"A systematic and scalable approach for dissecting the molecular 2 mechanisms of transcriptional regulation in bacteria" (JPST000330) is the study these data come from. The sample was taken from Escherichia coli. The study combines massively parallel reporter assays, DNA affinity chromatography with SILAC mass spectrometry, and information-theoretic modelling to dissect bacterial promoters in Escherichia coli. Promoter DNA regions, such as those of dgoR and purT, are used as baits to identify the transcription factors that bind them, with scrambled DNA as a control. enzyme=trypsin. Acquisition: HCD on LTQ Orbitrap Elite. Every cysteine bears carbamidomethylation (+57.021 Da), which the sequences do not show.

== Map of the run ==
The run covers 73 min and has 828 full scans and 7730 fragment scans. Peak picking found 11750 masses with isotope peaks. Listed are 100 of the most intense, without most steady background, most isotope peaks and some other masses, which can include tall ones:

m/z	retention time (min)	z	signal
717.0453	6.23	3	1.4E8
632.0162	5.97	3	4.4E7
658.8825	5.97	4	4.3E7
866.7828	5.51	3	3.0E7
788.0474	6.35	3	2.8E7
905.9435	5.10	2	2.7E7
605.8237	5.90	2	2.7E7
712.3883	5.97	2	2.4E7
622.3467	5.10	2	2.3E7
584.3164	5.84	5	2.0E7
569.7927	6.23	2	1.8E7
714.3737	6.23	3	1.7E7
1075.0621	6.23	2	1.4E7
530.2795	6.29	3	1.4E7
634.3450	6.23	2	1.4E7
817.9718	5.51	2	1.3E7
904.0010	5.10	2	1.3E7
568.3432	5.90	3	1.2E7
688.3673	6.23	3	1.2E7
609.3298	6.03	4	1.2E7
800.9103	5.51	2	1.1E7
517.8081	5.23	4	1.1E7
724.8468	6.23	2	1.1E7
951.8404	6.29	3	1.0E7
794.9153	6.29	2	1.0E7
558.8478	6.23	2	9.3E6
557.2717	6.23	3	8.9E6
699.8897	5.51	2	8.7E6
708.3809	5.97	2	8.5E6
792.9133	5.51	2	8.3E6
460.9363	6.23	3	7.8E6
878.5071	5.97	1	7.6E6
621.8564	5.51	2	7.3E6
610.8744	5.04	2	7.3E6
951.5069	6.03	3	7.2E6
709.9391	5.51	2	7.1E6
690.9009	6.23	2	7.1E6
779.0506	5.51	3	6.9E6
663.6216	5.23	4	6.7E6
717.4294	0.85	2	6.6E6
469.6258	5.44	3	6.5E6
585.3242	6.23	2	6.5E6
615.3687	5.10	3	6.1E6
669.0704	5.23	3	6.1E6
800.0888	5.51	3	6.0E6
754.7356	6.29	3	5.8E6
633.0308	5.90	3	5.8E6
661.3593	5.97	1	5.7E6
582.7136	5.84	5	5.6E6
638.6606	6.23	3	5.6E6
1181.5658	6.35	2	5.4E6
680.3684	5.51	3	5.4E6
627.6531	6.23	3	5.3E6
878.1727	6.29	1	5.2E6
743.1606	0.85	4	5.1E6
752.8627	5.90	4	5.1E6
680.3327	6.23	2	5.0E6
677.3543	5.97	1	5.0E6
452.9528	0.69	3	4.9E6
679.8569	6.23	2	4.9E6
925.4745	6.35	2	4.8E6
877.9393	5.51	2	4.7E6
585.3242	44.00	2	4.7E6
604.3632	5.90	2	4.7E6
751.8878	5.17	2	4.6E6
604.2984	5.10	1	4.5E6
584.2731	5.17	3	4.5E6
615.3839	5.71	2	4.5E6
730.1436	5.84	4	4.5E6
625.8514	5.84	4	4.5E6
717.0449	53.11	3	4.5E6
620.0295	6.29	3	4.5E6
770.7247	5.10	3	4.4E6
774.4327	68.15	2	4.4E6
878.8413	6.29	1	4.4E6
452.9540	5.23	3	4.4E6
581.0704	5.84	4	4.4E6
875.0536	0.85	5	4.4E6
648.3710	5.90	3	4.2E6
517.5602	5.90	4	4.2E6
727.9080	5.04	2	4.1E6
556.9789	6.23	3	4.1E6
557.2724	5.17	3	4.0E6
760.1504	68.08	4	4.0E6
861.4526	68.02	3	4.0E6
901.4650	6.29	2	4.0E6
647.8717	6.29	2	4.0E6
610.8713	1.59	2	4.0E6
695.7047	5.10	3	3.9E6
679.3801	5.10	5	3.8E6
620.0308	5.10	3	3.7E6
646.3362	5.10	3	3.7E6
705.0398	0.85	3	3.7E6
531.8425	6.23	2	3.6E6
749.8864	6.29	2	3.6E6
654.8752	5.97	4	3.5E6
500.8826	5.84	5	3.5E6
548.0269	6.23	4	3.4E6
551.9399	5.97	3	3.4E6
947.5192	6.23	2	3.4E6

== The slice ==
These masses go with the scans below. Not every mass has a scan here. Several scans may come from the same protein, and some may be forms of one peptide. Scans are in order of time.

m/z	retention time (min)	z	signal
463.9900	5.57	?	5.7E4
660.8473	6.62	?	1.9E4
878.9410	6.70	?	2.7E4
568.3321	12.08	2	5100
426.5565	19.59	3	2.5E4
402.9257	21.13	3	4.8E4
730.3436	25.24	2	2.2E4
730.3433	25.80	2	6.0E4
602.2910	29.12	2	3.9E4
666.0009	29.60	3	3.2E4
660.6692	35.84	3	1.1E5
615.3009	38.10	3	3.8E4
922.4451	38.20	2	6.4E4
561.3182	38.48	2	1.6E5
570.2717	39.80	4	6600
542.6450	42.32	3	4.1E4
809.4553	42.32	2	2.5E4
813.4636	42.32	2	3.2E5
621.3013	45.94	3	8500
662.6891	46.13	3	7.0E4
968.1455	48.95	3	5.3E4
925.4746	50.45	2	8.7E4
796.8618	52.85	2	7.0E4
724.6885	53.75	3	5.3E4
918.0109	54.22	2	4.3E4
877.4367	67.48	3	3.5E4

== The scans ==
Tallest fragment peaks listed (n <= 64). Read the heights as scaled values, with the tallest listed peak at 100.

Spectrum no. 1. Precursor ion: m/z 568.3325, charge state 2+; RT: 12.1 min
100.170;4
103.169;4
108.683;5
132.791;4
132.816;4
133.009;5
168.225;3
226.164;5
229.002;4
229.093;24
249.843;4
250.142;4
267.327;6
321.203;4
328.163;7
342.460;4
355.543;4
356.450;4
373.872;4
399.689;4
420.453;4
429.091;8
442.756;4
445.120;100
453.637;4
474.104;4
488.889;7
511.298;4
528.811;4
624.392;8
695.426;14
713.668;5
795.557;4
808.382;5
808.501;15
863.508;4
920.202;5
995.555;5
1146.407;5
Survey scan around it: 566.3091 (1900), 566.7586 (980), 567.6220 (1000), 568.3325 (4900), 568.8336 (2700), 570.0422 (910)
Possible sequences:
1) NNVLALGDLAK[Label:13C(6)15N(2)] | 0.99
Protein: Probable hydrolase YcaC (ycaC, P21367)
Assigned peaks: {"226.16": "y2", "229.09": "b2", "328.16": "b3", "511.30": "y5", "624.39": "y6", "695.43": "y7", "808.50": "y8"}

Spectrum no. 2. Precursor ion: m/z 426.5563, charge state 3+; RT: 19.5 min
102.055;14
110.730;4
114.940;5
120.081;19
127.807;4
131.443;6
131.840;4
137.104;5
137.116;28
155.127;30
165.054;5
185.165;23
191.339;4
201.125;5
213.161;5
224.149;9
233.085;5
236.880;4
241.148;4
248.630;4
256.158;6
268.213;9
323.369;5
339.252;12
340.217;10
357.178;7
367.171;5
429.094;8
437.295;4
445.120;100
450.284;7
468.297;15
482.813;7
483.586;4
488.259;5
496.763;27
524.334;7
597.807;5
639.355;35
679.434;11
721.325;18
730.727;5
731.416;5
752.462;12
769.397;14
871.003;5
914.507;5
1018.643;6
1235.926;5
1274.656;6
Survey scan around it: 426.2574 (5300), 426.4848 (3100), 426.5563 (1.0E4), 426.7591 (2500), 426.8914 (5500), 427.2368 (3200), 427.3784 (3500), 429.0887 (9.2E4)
Possible sequences:
1) EGVSK[Label:13C(6)15N(2)]DDAEALK[Label:13C(6)15N(2)] | 0.99
Protein: Large ribosomal subunit protein bL12 (rplL, P0A7K4)
Assigned peaks: {"102.06": "a1", "137.12": "y1-H2O", "155.13": "y1", "268.21": "y2", "339.25": "y3", "367.17": "int K[Label:13C(6)15N(2)]DD", "450.28": "y4-H2O", "468.30": "y4", "488.26": "y9-NH3²⁺", "496.76": "y9²⁺", "721.33": "b7-H2O", "769.40": "y7"}

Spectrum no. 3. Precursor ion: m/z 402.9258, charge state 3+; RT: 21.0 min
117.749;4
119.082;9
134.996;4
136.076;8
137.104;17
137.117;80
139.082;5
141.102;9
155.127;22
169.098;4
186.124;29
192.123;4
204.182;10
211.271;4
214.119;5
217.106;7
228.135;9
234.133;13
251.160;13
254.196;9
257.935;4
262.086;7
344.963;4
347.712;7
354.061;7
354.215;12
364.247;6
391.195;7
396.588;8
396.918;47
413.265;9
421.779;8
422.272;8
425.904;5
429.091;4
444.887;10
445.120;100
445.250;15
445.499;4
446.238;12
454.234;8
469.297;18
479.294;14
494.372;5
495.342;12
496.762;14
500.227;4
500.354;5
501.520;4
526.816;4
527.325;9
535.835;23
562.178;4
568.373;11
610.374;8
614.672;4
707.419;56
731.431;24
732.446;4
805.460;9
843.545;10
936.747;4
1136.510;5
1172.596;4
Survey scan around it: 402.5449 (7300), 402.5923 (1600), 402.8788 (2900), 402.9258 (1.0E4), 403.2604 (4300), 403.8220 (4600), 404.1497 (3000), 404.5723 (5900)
Possible sequences:
1) K[Label:13C(6)15N(2)]LNK[Label:13C(6)15N(2)]PDLQVK[Label:13C(6)15N(2)] | 0.99
Protein: Glutamate/aspartate import solute-binding protein (gltI, P37902)
Assigned peaks: {"137.12": "y1-H2O", "155.13": "y1", "254.20": "y2", "347.71": "b6-H2O²⁺", "354.22": "y6²⁺", "364.25": "b3", "396.92": "precursor-H2O³⁺", "413.27": "b7²⁺", "422.27": "y7²⁺", "454.23": "int PDLQ", "479.29": "y8²⁺", "495.34": "y4", "500.35": "b4", "526.82": "b9²⁺", "527.33": "y9-NH3²⁺", "535.84": "y9²⁺", "610.37": "y5", "707.42": "y6", "843.55": "y7"}

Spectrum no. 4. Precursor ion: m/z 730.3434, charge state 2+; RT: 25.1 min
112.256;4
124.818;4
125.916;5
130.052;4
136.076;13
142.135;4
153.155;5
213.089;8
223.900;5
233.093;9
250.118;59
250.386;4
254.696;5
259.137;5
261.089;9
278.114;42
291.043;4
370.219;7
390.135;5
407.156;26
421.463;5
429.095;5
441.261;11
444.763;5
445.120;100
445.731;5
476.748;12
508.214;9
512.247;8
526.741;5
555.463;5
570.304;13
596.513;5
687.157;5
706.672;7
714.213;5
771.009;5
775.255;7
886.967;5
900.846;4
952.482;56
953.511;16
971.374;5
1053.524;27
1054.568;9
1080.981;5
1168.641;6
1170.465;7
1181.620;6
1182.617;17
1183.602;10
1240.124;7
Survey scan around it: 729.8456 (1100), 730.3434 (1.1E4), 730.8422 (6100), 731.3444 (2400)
Possible sequences:
1) NYETPDAVEASQK[Label:13C(6)15N(2)] | 0.99
Protein: Nus factor SuhB (suhB, P0ADG6)
Assigned peaks: {"136.08": "Imm-Y", "213.09": "int PD", "250.12": "a2", "261.09": "b2-NH3", "278.11": "b2", "370.22": "y3", "390.14": "b3-NH3", "407.16": "b3", "441.26": "y4", "476.75": "y9²⁺", "508.21": "b4", "570.30": "y5", "952.48": "y9", "1053.52": "y10"}

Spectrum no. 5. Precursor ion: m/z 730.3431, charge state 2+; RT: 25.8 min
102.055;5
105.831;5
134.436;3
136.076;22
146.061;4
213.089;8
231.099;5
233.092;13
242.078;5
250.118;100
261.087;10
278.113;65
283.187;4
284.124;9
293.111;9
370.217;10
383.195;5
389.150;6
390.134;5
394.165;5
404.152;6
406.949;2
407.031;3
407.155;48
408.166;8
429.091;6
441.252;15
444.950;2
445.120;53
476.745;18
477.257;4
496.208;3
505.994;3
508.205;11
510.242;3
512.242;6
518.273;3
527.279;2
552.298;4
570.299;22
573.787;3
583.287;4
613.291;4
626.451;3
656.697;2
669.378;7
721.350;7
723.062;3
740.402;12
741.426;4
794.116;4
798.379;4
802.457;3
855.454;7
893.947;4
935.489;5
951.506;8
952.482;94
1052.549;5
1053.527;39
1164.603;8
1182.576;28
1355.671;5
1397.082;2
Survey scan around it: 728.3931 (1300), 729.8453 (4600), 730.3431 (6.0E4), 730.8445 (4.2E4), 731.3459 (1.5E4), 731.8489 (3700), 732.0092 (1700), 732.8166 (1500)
Same precursor as scan 4. The peaks in common include scan 4's b3, b4, y3, y4, y5, y9, y9²⁺ and y10.
Possible sequences:
1) NYETPDAVEASQK[Label:13C(6)15N(2)] | 0.99
Protein: Nus factor SuhB (suhB, P0ADG6)
Assigned peaks: {"102.06": "Imm-E", "136.08": "Imm-Y", "213.09": "int PD", "231.10": "int ET", "250.12": "a2", "261.09": "b2-NH3", "278.11": "b2", "283.19": "y2", "284.12": "int PDA", "293.11": "int YE", "370.22": "y3", "383.20": "int PDAV", "389.15": "b3-H2O", "390.13": "b3-NH3", "407.16": "b3", "441.25": "y4", "476.75": "y9²⁺", "508.21": "b4", "570.30": "y5", "583.29": "y11-NH3²⁺", "721.35": "precursor-H2O²⁺", "740.40": "y7", "952.48": "y9", "1053.53": "y10", "1182.58": "y11"}

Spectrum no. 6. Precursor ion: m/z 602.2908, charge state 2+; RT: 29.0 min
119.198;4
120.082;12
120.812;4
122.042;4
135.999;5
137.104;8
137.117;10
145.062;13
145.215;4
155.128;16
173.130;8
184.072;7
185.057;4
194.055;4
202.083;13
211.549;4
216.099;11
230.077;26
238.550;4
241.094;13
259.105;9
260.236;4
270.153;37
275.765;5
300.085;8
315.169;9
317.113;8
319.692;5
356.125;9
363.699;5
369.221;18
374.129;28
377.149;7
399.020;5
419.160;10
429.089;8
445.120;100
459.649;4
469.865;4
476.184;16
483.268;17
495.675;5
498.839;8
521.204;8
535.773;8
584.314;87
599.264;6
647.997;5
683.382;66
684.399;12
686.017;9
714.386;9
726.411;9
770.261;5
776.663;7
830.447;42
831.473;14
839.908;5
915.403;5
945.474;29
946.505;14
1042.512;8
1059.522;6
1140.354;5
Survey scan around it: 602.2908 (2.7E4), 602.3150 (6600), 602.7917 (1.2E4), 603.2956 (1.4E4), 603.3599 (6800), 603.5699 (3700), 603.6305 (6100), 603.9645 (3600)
Possible sequences:
1) GSNDFVTNVDK[Label:13C(6)15N(2)] | 0.99
Protein: Nus factor SuhB (suhB, P0ADG6)
Assigned peaks: {"120.08": "Imm-F", "137.12": "y1-H2O", "145.06": "b2", "155.13": "y1", "184.07": "int SN-H2O", "202.08": "int SN", "216.10": "int TN", "230.08": "int ND", "241.09": "b3-H2O", "259.11": "b3", "270.15": "y2", "315.17": "int VTN", "356.13": "b4-H2O", "369.22": "y3", "374.13": "b4", "377.15": "int NDF", "483.27": "y4", "521.20": "b5", "584.31": "y5", "683.38": "y6", "830.45": "y7", "945.47": "y8", "1042.51": "y9-NH3", "1059.52": "y9"}

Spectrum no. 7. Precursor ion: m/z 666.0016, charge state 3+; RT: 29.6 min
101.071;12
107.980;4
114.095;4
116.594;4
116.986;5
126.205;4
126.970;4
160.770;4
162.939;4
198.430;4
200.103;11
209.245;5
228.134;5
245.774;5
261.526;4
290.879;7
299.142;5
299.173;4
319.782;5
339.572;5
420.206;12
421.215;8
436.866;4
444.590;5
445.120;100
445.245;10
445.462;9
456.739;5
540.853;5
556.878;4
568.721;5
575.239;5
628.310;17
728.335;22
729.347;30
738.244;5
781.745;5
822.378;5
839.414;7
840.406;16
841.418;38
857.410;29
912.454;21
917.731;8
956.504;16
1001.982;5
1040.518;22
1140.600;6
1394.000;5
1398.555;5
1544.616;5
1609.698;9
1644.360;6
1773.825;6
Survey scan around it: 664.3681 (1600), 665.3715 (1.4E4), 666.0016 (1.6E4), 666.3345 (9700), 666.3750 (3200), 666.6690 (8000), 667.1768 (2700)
Possible sequences:
1) K[Label:13C(6)15N(2)]LM[Oxidation]DDTIAQVQTSGEAEK[Label:13C(6)15N(2)] | 0.90
Protein: Glutamate/aspartate import solute-binding protein (gltI, P37902)
Assigned peaks: {"101.07": "Imm-Q", "299.17": "int AQV", "420.21": "y8-H2O²⁺", "421.22": "b7²⁺", "456.74": "b8²⁺", "628.31": "y6", "728.34": "b6", "729.35": "y7", "839.41": "y8-H2O", "841.42": "b7", "857.41": "y8", "912.45": "b8", "1040.52": "b9"}

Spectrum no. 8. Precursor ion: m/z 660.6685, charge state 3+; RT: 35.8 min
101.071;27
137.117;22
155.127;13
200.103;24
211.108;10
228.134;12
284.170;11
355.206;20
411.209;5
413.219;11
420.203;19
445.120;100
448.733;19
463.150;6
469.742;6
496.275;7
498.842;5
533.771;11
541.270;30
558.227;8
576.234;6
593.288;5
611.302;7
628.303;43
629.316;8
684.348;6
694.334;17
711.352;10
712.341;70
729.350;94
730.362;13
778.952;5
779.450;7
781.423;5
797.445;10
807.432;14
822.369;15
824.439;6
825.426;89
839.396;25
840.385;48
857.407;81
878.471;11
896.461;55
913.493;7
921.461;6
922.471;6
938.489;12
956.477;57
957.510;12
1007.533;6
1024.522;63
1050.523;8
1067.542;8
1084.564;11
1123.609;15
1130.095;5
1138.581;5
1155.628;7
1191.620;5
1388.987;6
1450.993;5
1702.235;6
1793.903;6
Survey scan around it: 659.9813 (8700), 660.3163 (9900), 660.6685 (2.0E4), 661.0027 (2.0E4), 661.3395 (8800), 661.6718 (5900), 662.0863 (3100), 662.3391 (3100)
Compared with scan 7, this peptide measures about 16.00 Da lighter. Recurring here: scan 7's y6, y7 and y8. Shifted by that mass, divided by the ion's charge: scan 7's b6 to 712.34, b7 to 825.43, b7²⁺ to 413.22, b8 to 896.46, b8²⁺ to 448.73.
Possible sequences:
1) K[Label:13C(6)15N(2)]LMDDTIAQVQTSGEAEK[Label:13C(6)15N(2)] | 0.99
Protein: Glutamate/aspartate import solute-binding protein (gltI, P37902)
Assigned peaks: {"101.07": "Imm-Q", "137.12": "y1-H2O", "155.13": "y1", "200.10": "int AQ", "228.13": "int QV", "284.17": "y2", "355.21": "y3", "413.22": "b7²⁺", "420.20": "y8-H2O²⁺", "448.73": "b8²⁺", "463.15": "int MDDT", "469.74": "y9-H2O²⁺", "533.77": "y10-H2O²⁺", "541.27": "y5", "593.29": "b5-H2O", "628.30": "y6", "684.35": "a6", "694.33": "b6-H2O", "712.34": "b6", "729.35": "y7", "825.43": "b7", "839.40": "y8-H2O", "840.39": "y8-NH3", "857.41": "y8", "896.46": "b8", "956.48": "y9", "1024.52": "b9"}

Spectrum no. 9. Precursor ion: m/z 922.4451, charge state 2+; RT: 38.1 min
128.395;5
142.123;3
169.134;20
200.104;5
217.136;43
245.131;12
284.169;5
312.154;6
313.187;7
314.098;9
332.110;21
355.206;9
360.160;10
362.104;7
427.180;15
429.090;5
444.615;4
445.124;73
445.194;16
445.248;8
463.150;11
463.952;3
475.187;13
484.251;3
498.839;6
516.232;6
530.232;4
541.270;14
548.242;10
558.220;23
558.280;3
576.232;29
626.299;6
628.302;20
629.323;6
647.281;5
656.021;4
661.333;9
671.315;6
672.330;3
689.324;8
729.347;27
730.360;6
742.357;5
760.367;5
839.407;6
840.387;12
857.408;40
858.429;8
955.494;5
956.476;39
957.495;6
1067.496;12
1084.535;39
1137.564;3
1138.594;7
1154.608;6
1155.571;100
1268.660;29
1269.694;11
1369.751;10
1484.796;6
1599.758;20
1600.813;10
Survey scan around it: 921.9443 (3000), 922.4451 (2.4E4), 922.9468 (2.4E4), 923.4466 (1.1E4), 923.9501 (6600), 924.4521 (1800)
Relative to scan 8, this peptide measures about 136.11 Da lighter. Recurring here: that scan's y2, y3, y5, y6, y7, y8 and y9. Shifted by that mass: that scan's b6 to 576.23 (b5 here).
Possible sequences:
1) LMDDTIAQVQTSGEAEK[Label:13C(6)15N(2)] | 0.99
Protein: Glutamate/aspartate import solute-binding protein (gltI, P37902)
Assigned peaks: {"200.10": "int AQ", "217.14": "a2", "245.13": "b2", "284.17": "y2", "313.19": "int IAQ", "314.10": "int DDT-H2O", "332.11": "int DDT", "355.21": "y3", "360.16": "b3", "362.10": "int MDD", "445.19": "int DDTI", "463.15": "int MDDT", "475.19": "b4", "484.25": "y4", "541.27": "y5", "548.24": "a5", "558.22": "b5-H2O", "576.23": "b5", "628.30": "y6", "729.35": "y7", "840.39": "y8-NH3", "857.41": "y8", "956.48": "y9", "1084.54": "y10", "1137.56": "y11-H2O", "1155.57": "y11", "1268.66": "y12", "1599.76": "y15"}

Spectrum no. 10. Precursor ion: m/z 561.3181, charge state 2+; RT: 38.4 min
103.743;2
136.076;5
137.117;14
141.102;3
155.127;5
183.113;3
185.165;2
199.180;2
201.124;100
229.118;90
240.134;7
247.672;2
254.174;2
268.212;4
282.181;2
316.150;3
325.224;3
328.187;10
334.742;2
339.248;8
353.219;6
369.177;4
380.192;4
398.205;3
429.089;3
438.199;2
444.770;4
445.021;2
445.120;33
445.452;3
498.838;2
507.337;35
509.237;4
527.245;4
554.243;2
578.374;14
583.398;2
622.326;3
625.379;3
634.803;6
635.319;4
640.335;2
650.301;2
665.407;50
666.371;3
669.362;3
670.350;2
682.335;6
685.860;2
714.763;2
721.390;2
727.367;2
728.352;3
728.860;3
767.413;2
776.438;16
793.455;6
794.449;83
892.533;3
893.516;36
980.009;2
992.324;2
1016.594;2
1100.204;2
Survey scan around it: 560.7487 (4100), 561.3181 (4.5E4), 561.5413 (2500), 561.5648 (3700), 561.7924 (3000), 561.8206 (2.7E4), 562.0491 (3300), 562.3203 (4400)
Possible sequences:
1) DLVESAPAALK[Label:13C(6)15N(2)] | 0.99
Protein: Large ribosomal subunit protein bL12 (rplL, P0A7K4)
Assigned peaks: {"137.12": "y1-H2O", "155.13": "y1", "201.12": "a2", "229.12": "b2", "240.13": "int APA", "254.17": "y5²⁺", "268.21": "y2", "316.15": "int VES", "328.19": "b3", "339.25": "y3", "353.22": "int PAAL", "507.34": "y5", "578.37": "y6", "665.41": "y7", "776.44": "y8-H2O", "794.45": "y8", "893.52": "y9"}

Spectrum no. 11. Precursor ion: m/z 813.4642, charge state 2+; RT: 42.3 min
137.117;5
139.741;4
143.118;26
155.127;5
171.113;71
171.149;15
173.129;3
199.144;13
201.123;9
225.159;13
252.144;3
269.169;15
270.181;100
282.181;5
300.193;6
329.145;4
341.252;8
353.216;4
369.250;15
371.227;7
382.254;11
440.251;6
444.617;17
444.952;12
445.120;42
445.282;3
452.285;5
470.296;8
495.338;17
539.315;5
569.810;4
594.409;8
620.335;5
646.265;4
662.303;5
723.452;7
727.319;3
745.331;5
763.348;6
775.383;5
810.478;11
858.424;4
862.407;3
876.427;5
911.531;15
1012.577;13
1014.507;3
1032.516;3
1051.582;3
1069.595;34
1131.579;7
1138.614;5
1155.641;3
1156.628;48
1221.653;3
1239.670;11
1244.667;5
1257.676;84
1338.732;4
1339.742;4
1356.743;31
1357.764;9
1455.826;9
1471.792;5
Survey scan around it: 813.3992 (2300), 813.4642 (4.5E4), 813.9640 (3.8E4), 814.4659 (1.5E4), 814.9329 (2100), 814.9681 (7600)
Possible sequences:
1) AVVVTSGTTSEVLLNK[Label:13C(6)15N(2)] | 0.99
Protein: Glutamate/aspartate import solute-binding protein (gltI, P37902)
Assigned peaks: {"137.12": "y1-H2O", "143.12": "a2", "155.13": "y1", "171.11": "b2", "171.15": "int VV-CO", "173.13": "int VT-CO", "199.14": "int VV", "201.12": "int VT", "252.14": "y2-NH3", "269.17": "y2", "270.18": "b3", "282.18": "int VVT-H2O", "300.19": "int VVT", "341.25": "a4", "369.25": "b4", "382.25": "y3", "452.29": "b5-H2O", "470.30": "b5", "495.34": "y4", "539.32": "b6-H2O", "569.81": "y11-H2O²⁺", "594.41": "y5", "620.34": "y12-H2O²⁺", "723.45": "y6", "810.48": "y7", "911.53": "y8", "1012.58": "y9", "1014.51": "b11-H2O", "1032.52": "b11", "1051.58": "y10-H2O", "1069.60": "y10", "1131.58": "b12", "1138.61": "y11-H2O", "1156.63": "y11", "1239.67": "y12-H2O", "1244.67": "b13", "1257.68": "y12", "1338.73": "y13-H2O", "1339.74": "b14-H2O", "1356.74": "y13", "1357.76": "b14", "1455.83": "y14", "1471.79": "b15"}

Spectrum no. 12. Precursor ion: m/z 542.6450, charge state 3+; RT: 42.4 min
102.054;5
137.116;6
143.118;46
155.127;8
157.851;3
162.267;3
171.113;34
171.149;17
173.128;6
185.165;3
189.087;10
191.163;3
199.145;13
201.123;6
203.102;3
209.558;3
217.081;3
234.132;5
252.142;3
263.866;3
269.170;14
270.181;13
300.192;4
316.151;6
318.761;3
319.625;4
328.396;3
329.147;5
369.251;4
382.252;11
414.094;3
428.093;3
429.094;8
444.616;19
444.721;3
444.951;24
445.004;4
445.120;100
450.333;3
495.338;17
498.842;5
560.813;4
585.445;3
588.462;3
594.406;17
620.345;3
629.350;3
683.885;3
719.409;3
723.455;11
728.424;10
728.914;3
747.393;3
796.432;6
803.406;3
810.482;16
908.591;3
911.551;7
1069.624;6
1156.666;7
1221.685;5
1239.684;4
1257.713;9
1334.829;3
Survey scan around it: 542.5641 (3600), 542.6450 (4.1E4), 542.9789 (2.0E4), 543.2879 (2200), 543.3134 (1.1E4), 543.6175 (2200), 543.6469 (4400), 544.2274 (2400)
The same neutral mass as scan 11, at another charge and at about the same time. Shared peaks include that scan's b4, y1, y2, y3, y4, y5, y6 and y7.
Possible sequences:
1) AVVVTSGTTSEVLLNK[Label:13C(6)15N(2)] | 0.99
Protein: Glutamate/aspartate import solute-binding protein (gltI, P37902)
Assigned peaks: {"102.05": "Imm-E", "137.12": "y1-H2O", "143.12": "a2", "155.13": "y1", "171.11": "b2", "252.14": "y2-NH3", "269.17": "y2", "270.18": "b3", "300.19": "int VVT", "316.15": "int SEV", "369.25": "b4", "382.25": "y3", "495.34": "y4", "594.41": "y5", "719.41": "y14-H2O²⁺", "723.46": "y6", "810.48": "y7"}

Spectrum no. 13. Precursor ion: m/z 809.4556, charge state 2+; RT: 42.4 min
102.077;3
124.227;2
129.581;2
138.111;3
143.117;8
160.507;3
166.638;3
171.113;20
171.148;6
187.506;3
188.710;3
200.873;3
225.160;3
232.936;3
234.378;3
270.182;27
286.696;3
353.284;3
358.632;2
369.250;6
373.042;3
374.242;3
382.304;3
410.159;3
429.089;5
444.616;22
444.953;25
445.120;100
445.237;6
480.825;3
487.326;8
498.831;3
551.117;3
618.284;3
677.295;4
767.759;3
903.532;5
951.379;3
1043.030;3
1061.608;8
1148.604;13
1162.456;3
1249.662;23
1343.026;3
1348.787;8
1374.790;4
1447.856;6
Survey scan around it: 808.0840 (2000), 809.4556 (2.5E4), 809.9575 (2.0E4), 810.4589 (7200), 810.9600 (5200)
Relative to scan 12, the neutral mass is about 8.02 Da lighter. The peaks in common include scan 12's b2, b3 and b4. Moved by the same mass: scan 12's y3 to 374.24, y4 to 487.33.
Possible sequences:
1) AVVVTSGTTSEVLLNK | 0.90
Protein: Glutamate/aspartate import solute-binding protein (gltI, P37902)
Assigned peaks: {"143.12": "a2", "171.11": "b2", "270.18": "b3", "369.25": "b4", "374.24": "y3", "487.33": "y4", "903.53": "y8", "1148.60": "y11", "1249.66": "y12"}

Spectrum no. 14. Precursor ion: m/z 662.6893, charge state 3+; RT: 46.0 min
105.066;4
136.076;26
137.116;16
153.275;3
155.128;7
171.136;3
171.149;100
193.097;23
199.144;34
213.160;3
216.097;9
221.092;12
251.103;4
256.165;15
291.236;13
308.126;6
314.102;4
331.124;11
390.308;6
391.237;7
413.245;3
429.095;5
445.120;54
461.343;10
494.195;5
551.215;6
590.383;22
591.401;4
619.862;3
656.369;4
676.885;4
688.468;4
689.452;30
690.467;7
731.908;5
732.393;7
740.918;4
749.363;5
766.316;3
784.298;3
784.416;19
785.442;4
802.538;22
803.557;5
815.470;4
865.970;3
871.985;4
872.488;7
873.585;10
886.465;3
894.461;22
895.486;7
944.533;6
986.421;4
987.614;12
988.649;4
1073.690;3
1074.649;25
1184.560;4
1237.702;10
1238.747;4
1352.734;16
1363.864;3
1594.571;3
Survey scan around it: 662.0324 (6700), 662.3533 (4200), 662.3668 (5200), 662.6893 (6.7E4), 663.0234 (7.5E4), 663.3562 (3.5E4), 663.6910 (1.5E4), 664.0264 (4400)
Possible sequences:
1) VVGYSQDYSNAIVEAVK[Label:13C(6)15N(2)]K[Label:13C(6)15N(2)] | 0.99
Protein: Glutamate/aspartate import solute-binding protein (gltI, P37902)
Assigned peaks: {"136.08": "Imm-Y", "137.12": "y1-H2O", "155.13": "y1", "171.15": "a2", "193.10": "int GY-CO", "199.14": "b2", "213.16": "int IV", "216.10": "int SQ", "221.09": "int GY", "251.10": "int YS", "256.17": "b3", "291.24": "y2", "308.13": "int GYS", "331.12": "int SQD", "390.31": "y3", "461.34": "y4", "590.38": "y5", "689.45": "y6", "731.91": "y13-H2O²⁺", "732.39": "y13-NH3²⁺", "784.42": "y14²⁺", "802.54": "y7", "873.59": "y8", "894.46": "y16²⁺", "987.61": "y9", "1074.65": "y10", "1237.70": "y11", "1352.73": "y12"}

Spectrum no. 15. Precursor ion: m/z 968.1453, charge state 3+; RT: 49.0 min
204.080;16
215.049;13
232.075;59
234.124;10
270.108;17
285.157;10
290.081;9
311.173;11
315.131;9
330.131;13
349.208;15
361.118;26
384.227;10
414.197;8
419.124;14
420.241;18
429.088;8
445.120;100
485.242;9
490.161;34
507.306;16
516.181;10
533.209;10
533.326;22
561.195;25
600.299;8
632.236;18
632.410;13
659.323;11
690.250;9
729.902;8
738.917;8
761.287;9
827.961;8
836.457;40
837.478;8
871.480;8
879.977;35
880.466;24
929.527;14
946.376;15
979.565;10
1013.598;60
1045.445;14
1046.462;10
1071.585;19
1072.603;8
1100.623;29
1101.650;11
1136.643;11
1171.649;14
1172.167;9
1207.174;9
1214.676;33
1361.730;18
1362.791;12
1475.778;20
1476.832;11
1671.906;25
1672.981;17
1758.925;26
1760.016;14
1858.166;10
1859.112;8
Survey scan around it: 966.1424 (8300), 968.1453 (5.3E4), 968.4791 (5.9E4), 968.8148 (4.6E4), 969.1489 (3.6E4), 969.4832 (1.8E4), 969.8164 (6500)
Possible sequences:
1) ACEEAAEGQVVSPVNFNSPGQVVIAGHK[Label:13C(6)15N(2)] | 0.99
Protein: Malonyl CoA-acyl carrier protein transacylase (fabD, P0AAI9)
Assigned peaks: {"204.08": "a2", "232.08": "b2", "285.16": "int GQV", "290.08": "int CE", "311.17": "int PVN", "315.13": "int EGQ", "330.13": "int EEA", "349.21": "y3", "361.12": "b3", "384.23": "int GQVV", "414.20": "int EGQV", "419.12": "int CEE", "420.24": "y4", "490.16": "b4", "507.31": "y10²⁺", "533.33": "y5", "561.20": "b5", "632.24": "b6", "761.29": "b7", "836.46": "y16²⁺", "879.98": "y17²⁺", "1013.60": "y10", "1045.45": "b10", "1071.59": "y21²⁺", "1100.62": "y11", "1214.68": "y12", "1361.73": "y13", "1475.78": "y14", "1671.91": "y16", "1758.93": "y17"}

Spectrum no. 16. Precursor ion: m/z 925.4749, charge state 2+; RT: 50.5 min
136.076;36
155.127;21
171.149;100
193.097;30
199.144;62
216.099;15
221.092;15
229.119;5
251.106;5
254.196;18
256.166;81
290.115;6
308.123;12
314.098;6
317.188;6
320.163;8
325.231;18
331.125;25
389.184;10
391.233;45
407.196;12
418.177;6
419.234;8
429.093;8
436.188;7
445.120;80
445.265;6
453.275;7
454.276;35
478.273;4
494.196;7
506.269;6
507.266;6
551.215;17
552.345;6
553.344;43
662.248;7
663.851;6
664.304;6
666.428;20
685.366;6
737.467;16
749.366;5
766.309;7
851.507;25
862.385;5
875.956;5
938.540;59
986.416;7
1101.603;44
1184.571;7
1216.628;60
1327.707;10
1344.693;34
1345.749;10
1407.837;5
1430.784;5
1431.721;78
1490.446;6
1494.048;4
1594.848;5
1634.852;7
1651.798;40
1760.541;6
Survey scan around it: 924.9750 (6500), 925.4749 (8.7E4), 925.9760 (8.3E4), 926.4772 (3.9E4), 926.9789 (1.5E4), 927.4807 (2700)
Relative to scan 14, the neutral mass is about 136.11 Da lighter. Recurring here: that scan's b2, b3 and y1. Moved by the same mass: that scan's y3 to 254.20 (y2 here), y4 to 325.23 (y3 here), y5 to 454.28 (y4 here), y6 to 553.34 (y5 here), y7 to 666.43 (y6 here).
Possible sequences:
1) VVGYSQDYSNAIVEAVK[Label:13C(6)15N(2)] | 0.99
Protein: Glutamate/aspartate import solute-binding protein (gltI, P37902)
Assigned peaks: {"136.08": "Imm-Y", "155.13": "y1", "171.15": "a2", "193.10": "int GY-CO", "199.14": "b2", "216.10": "int SQ", "221.09": "int GY", "229.12": "int VE", "254.20": "y2", "256.17": "b3", "290.12": "int GYS-H2O", "308.12": "int GYS", "320.16": "int VGY", "325.23": "y3", "331.13": "int SQD", "391.23": "a4", "419.23": "b4", "454.28": "y4", "553.34": "y5", "666.43": "y6", "737.47": "y7", "851.51": "y8", "938.54": "y9", "1101.60": "y10", "1216.63": "y11", "1344.69": "y12", "1431.72": "y13", "1651.80": "y15"}

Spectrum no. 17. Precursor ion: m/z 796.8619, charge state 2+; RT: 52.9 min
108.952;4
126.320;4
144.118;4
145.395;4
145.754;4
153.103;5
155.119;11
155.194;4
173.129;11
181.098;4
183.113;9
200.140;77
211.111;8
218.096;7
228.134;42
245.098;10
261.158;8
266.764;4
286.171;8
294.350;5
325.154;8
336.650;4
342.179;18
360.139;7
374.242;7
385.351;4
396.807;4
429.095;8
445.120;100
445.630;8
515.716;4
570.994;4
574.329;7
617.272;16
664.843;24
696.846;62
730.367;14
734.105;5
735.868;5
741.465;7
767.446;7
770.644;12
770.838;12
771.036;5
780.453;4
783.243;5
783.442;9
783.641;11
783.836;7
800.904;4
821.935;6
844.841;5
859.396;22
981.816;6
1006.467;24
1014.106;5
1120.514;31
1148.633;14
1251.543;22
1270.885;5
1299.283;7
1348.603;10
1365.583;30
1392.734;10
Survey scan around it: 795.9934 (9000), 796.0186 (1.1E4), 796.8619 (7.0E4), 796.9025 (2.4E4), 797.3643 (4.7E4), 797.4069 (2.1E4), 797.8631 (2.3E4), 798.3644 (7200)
Possible sequences:
1) NLNMNFELSDEMK[Label:13C(6)15N(2)] | 0.99
Protein: Glutamate/aspartate import solute-binding protein (gltI, P37902)
Assigned peaks: {"200.14": "a2", "211.11": "b2-NH3", "228.13": "b2", "286.17": "y2", "325.15": "b3-NH3", "342.18": "b3", "617.27": "y5", "730.37": "y6", "859.40": "y7", "1006.47": "y8", "1120.51": "y9", "1251.54": "y10", "1365.58": "y11"}

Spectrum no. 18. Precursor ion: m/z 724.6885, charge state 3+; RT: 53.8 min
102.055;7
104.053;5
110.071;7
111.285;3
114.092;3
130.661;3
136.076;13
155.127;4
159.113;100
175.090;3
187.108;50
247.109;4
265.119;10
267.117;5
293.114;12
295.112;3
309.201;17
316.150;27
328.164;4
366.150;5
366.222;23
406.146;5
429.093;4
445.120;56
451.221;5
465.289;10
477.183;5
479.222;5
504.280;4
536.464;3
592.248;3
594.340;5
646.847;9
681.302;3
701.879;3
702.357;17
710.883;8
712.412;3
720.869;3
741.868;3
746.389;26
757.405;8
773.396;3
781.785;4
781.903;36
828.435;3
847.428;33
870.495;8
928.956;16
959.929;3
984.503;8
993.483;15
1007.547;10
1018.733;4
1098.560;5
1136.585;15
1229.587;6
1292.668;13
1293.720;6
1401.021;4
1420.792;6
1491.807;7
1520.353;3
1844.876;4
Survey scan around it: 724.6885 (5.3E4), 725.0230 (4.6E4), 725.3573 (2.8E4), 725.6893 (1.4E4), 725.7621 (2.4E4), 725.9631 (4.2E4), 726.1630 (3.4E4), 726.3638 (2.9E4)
Possible sequences:
1) SVEYMAAQGVEHLYEVGPGK[Label:13C(6)15N(2)] | 0.99
Protein: Malonyl CoA-acyl carrier protein transacylase (fabD, P0AAI9)
Assigned peaks: {"102.06": "Imm-E", "104.05": "Imm-M", "110.07": "Imm-H", "136.08": "Imm-Y", "155.13": "y1", "159.11": "a2", "187.11": "b2", "265.12": "int EY-CO", "267.12": "int YM-CO", "293.11": "int EY", "295.11": "int YM", "309.20": "y3", "316.15": "b3", "328.16": "int AAQG", "366.15": "int YMA", "366.22": "y4", "451.22": "a4", "465.29": "y5", "479.22": "b4", "504.28": "y9²⁺", "592.25": "b5-H2O", "594.34": "y6", "646.85": "y12²⁺", "681.30": "b6", "702.36": "y13-NH3²⁺", "710.88": "y13²⁺", "746.39": "y14²⁺", "757.41": "y7", "773.40": "y15-NH3²⁺", "781.90": "y15²⁺", "847.43": "y16²⁺", "870.50": "y8", "928.96": "y17²⁺", "993.48": "y18²⁺", "1007.55": "y9", "1136.59": "y10", "1292.67": "y12"}

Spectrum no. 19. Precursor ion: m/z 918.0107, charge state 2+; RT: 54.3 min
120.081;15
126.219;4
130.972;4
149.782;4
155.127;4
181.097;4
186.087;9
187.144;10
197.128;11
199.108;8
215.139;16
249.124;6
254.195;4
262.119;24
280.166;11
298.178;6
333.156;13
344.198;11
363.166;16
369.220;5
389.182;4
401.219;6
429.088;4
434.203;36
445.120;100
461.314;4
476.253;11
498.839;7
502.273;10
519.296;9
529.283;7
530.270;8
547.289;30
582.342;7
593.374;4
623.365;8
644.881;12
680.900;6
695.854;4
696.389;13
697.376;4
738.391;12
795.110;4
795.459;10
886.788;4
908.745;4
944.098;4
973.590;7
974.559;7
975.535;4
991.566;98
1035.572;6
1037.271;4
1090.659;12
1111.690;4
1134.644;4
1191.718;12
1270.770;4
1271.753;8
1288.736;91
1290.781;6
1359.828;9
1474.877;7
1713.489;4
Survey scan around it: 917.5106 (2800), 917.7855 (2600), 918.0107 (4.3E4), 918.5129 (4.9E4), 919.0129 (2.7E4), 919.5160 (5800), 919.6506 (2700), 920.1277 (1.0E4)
Possible sequences:
1) ITFNAPTVPVVNNVDVK[Label:13C(6)15N(2)] | 0.99
Protein: Malonyl CoA-acyl carrier protein transacylase (fabD, P0AAI9)
Assigned peaks: {"120.08": "Imm-F", "155.13": "y1", "181.10": "int PT-H2O", "186.09": "int NA", "187.14": "a2", "197.13": "b2-H2O", "199.11": "int PT", "215.14": "b2", "249.12": "int TF", "254.20": "y2", "262.12": "int FN", "280.17": "int PTV-H2O", "298.18": "int PTV", "333.16": "int FNA", "344.20": "b3-H2O", "363.17": "int TFN", "369.22": "y3", "434.20": "int TFNA", "476.25": "b4", "519.30": "a5", "529.28": "b5-H2O", "530.27": "b5-NH3", "547.29": "b5", "582.34": "y5", "644.88": "y12²⁺", "696.39": "y6", "795.46": "y7", "974.56": "y9-NH3", "991.57": "y9", "1288.74": "y12"}

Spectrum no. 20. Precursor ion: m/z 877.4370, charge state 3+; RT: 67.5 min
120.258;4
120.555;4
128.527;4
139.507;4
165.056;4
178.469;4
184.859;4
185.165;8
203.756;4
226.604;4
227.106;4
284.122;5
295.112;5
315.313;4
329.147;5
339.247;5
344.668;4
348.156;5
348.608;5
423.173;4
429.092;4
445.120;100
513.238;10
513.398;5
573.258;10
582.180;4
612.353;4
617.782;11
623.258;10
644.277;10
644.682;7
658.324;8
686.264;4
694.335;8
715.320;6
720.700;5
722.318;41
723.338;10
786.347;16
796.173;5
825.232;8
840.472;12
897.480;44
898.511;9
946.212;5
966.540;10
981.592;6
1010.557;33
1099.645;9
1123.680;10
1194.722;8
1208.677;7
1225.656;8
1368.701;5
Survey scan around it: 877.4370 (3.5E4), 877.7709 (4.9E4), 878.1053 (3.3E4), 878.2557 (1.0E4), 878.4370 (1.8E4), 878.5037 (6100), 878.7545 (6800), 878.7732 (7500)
Possible sequences:
1) FM[Oxidation]QEAVPEGTGAMAAIIGLDDASIAK[Label:13C(6)15N(2)] | 0.90
Protein: Malonyl CoA-acyl carrier protein transacylase (fabD, P0AAI9)
Assigned peaks: {"295.11": "b2", "329.15": "int QEA", "339.25": "y3", "423.17": "b3", "612.35": "y6", "623.26": "b5", "658.32": "b6-CH4SO", "722.32": "b6", "897.48": "y9", "1010.56": "y10"}

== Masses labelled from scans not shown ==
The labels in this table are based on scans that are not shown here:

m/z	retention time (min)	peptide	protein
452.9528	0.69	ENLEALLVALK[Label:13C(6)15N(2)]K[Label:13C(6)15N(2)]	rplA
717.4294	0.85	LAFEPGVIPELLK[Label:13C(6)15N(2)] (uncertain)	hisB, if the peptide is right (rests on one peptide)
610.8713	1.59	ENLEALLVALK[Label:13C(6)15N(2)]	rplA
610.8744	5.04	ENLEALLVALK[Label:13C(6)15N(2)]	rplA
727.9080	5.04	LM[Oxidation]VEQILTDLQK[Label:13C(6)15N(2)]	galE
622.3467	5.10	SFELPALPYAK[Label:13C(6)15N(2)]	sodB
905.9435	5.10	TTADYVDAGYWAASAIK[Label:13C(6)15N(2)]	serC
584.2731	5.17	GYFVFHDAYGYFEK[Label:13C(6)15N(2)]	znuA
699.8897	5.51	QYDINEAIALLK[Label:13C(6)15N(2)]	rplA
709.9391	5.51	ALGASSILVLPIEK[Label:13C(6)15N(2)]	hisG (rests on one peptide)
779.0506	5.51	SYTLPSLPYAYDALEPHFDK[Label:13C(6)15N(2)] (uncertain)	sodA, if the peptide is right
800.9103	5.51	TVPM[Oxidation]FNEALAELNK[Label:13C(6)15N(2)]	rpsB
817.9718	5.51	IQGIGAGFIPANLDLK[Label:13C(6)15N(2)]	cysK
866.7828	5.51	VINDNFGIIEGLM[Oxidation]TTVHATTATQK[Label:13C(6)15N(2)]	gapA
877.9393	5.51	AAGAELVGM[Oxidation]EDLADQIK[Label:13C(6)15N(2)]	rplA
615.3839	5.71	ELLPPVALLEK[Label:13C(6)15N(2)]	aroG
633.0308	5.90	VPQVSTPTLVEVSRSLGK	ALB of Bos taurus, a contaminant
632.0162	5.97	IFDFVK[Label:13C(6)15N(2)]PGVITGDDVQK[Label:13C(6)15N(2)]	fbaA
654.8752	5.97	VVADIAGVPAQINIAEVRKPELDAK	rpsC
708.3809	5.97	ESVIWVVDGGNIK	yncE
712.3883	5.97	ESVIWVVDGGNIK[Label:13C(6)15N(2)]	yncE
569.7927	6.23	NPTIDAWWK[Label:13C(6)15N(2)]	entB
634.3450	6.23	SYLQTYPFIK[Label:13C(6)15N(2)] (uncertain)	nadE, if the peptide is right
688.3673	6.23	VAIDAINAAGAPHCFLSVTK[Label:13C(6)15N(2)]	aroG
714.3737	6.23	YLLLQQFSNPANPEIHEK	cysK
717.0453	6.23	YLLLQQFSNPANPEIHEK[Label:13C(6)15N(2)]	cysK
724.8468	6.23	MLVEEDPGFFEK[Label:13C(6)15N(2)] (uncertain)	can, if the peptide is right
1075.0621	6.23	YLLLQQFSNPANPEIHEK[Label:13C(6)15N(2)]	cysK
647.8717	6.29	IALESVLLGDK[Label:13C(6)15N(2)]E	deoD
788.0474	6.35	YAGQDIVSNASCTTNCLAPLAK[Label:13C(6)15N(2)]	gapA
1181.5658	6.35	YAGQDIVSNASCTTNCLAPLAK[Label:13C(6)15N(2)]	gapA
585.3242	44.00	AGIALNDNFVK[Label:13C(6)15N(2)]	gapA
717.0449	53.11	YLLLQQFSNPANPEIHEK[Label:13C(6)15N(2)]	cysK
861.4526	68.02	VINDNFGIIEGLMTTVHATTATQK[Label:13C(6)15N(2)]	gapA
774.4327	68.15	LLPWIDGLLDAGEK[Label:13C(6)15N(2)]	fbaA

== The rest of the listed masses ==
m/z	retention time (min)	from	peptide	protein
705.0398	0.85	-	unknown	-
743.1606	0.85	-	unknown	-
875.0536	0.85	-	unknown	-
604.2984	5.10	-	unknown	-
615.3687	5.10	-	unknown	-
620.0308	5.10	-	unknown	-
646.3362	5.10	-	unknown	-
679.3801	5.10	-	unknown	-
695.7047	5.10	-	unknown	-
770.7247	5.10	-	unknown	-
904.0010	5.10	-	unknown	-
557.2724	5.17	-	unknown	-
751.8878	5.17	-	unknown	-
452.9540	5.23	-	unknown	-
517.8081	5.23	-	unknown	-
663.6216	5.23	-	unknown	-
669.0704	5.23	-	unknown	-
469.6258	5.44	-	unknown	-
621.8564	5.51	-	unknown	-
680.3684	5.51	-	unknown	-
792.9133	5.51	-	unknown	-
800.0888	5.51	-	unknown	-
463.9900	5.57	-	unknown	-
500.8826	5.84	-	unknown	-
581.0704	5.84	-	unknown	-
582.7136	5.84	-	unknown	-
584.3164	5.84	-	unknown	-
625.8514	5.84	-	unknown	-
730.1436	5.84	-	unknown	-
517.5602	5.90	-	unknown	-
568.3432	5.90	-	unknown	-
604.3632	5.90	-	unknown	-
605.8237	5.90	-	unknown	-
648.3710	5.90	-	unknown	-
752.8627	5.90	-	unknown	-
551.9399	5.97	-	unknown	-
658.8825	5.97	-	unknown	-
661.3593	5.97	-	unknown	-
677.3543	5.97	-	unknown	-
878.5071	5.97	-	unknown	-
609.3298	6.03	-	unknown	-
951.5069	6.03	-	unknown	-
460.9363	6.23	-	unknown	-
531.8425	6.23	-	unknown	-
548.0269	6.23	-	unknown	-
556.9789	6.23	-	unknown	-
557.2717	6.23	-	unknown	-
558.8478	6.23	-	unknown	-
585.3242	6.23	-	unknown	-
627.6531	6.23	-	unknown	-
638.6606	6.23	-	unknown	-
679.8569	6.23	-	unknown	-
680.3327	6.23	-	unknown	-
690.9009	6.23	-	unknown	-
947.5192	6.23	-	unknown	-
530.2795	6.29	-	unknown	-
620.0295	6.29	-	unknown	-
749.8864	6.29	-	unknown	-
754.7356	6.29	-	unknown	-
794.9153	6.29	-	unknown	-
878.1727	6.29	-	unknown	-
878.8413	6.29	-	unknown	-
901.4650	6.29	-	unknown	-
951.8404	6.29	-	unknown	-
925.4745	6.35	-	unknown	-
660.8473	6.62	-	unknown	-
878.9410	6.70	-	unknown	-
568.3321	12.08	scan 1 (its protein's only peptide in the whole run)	NNVLALGDLAK[Label:13C(6)15N(2)]	ycaC (rests on one peptide)
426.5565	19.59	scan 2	EGVSK[Label:13C(6)15N(2)]DDAEALK[Label:13C(6)15N(2)]	rplL
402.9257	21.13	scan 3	K[Label:13C(6)15N(2)]LNK[Label:13C(6)15N(2)]PDLQVK[Label:13C(6)15N(2)]	gltI
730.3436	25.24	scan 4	NYETPDAVEASQK[Label:13C(6)15N(2)]	suhB
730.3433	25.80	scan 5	NYETPDAVEASQK[Label:13C(6)15N(2)]	suhB
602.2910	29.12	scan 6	GSNDFVTNVDK[Label:13C(6)15N(2)]	suhB
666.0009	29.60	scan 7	K[Label:13C(6)15N(2)]LM[Oxidation]DDTIAQVQTSGEAEK[Label:13C(6)15N(2)]	gltI
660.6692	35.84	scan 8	K[Label:13C(6)15N(2)]LMDDTIAQVQTSGEAEK[Label:13C(6)15N(2)]	gltI
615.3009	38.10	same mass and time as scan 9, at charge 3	LMDDTIAQVQTSGEAEK[Label:13C(6)15N(2)]	gltI
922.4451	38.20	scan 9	LMDDTIAQVQTSGEAEK[Label:13C(6)15N(2)]	gltI
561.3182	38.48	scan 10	DLVESAPAALK[Label:13C(6)15N(2)]	rplL
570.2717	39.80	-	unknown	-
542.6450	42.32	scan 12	AVVVTSGTTSEVLLNK[Label:13C(6)15N(2)]	gltI
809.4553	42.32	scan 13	AVVVTSGTTSEVLLNK	gltI
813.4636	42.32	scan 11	AVVVTSGTTSEVLLNK[Label:13C(6)15N(2)]	gltI
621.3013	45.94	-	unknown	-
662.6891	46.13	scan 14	VVGYSQDYSNAIVEAVK[Label:13C(6)15N(2)]K[Label:13C(6)15N(2)]	gltI
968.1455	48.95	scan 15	ACEEAAEGQVVSPVNFNSPGQVVIAGHK[Label:13C(6)15N(2)]	fabD
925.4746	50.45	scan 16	VVGYSQDYSNAIVEAVK[Label:13C(6)15N(2)]	gltI
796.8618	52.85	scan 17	NLNMNFELSDEMK[Label:13C(6)15N(2)]	gltI
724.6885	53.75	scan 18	SVEYMAAQGVEHLYEVGPGK[Label:13C(6)15N(2)]	fabD
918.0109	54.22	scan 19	ITFNAPTVPVVNNVDVK[Label:13C(6)15N(2)]	fabD
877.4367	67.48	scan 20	FM[Oxidation]QEAVPEGTGAMAAIIGLDDASIAK[Label:13C(6)15N(2)]	fabD
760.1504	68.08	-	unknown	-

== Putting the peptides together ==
- Scans 2 and 10: 2 peptides of Large ribosomal subunit protein bL12 (rplL, P0A7K4). These scans cover residues 86-108 of its 121 residues.
- Scans 3, 7, 8, 9, 11, 12, 13, 14, 16 and 17: 7 peptides of Glutamate/aspartate import solute-binding protein (gltI, P37902). These scans cover residues 62-89, 155-170, 247-264 and 278-290 of its 302 residues.
- Scans 4, 5 and 6: 2 peptides of Nus factor SuhB (suhB, P0ADG6). These scans cover residues 22-45 of its 267 residues.
- Scans 15, 18, 19 and 20: 4 peptides of Malonyl CoA-acyl carrier protein transacylase (fabD, P0AAI9). These scans cover residues 120-173, 219-235 and 260-279 of its 309 residues.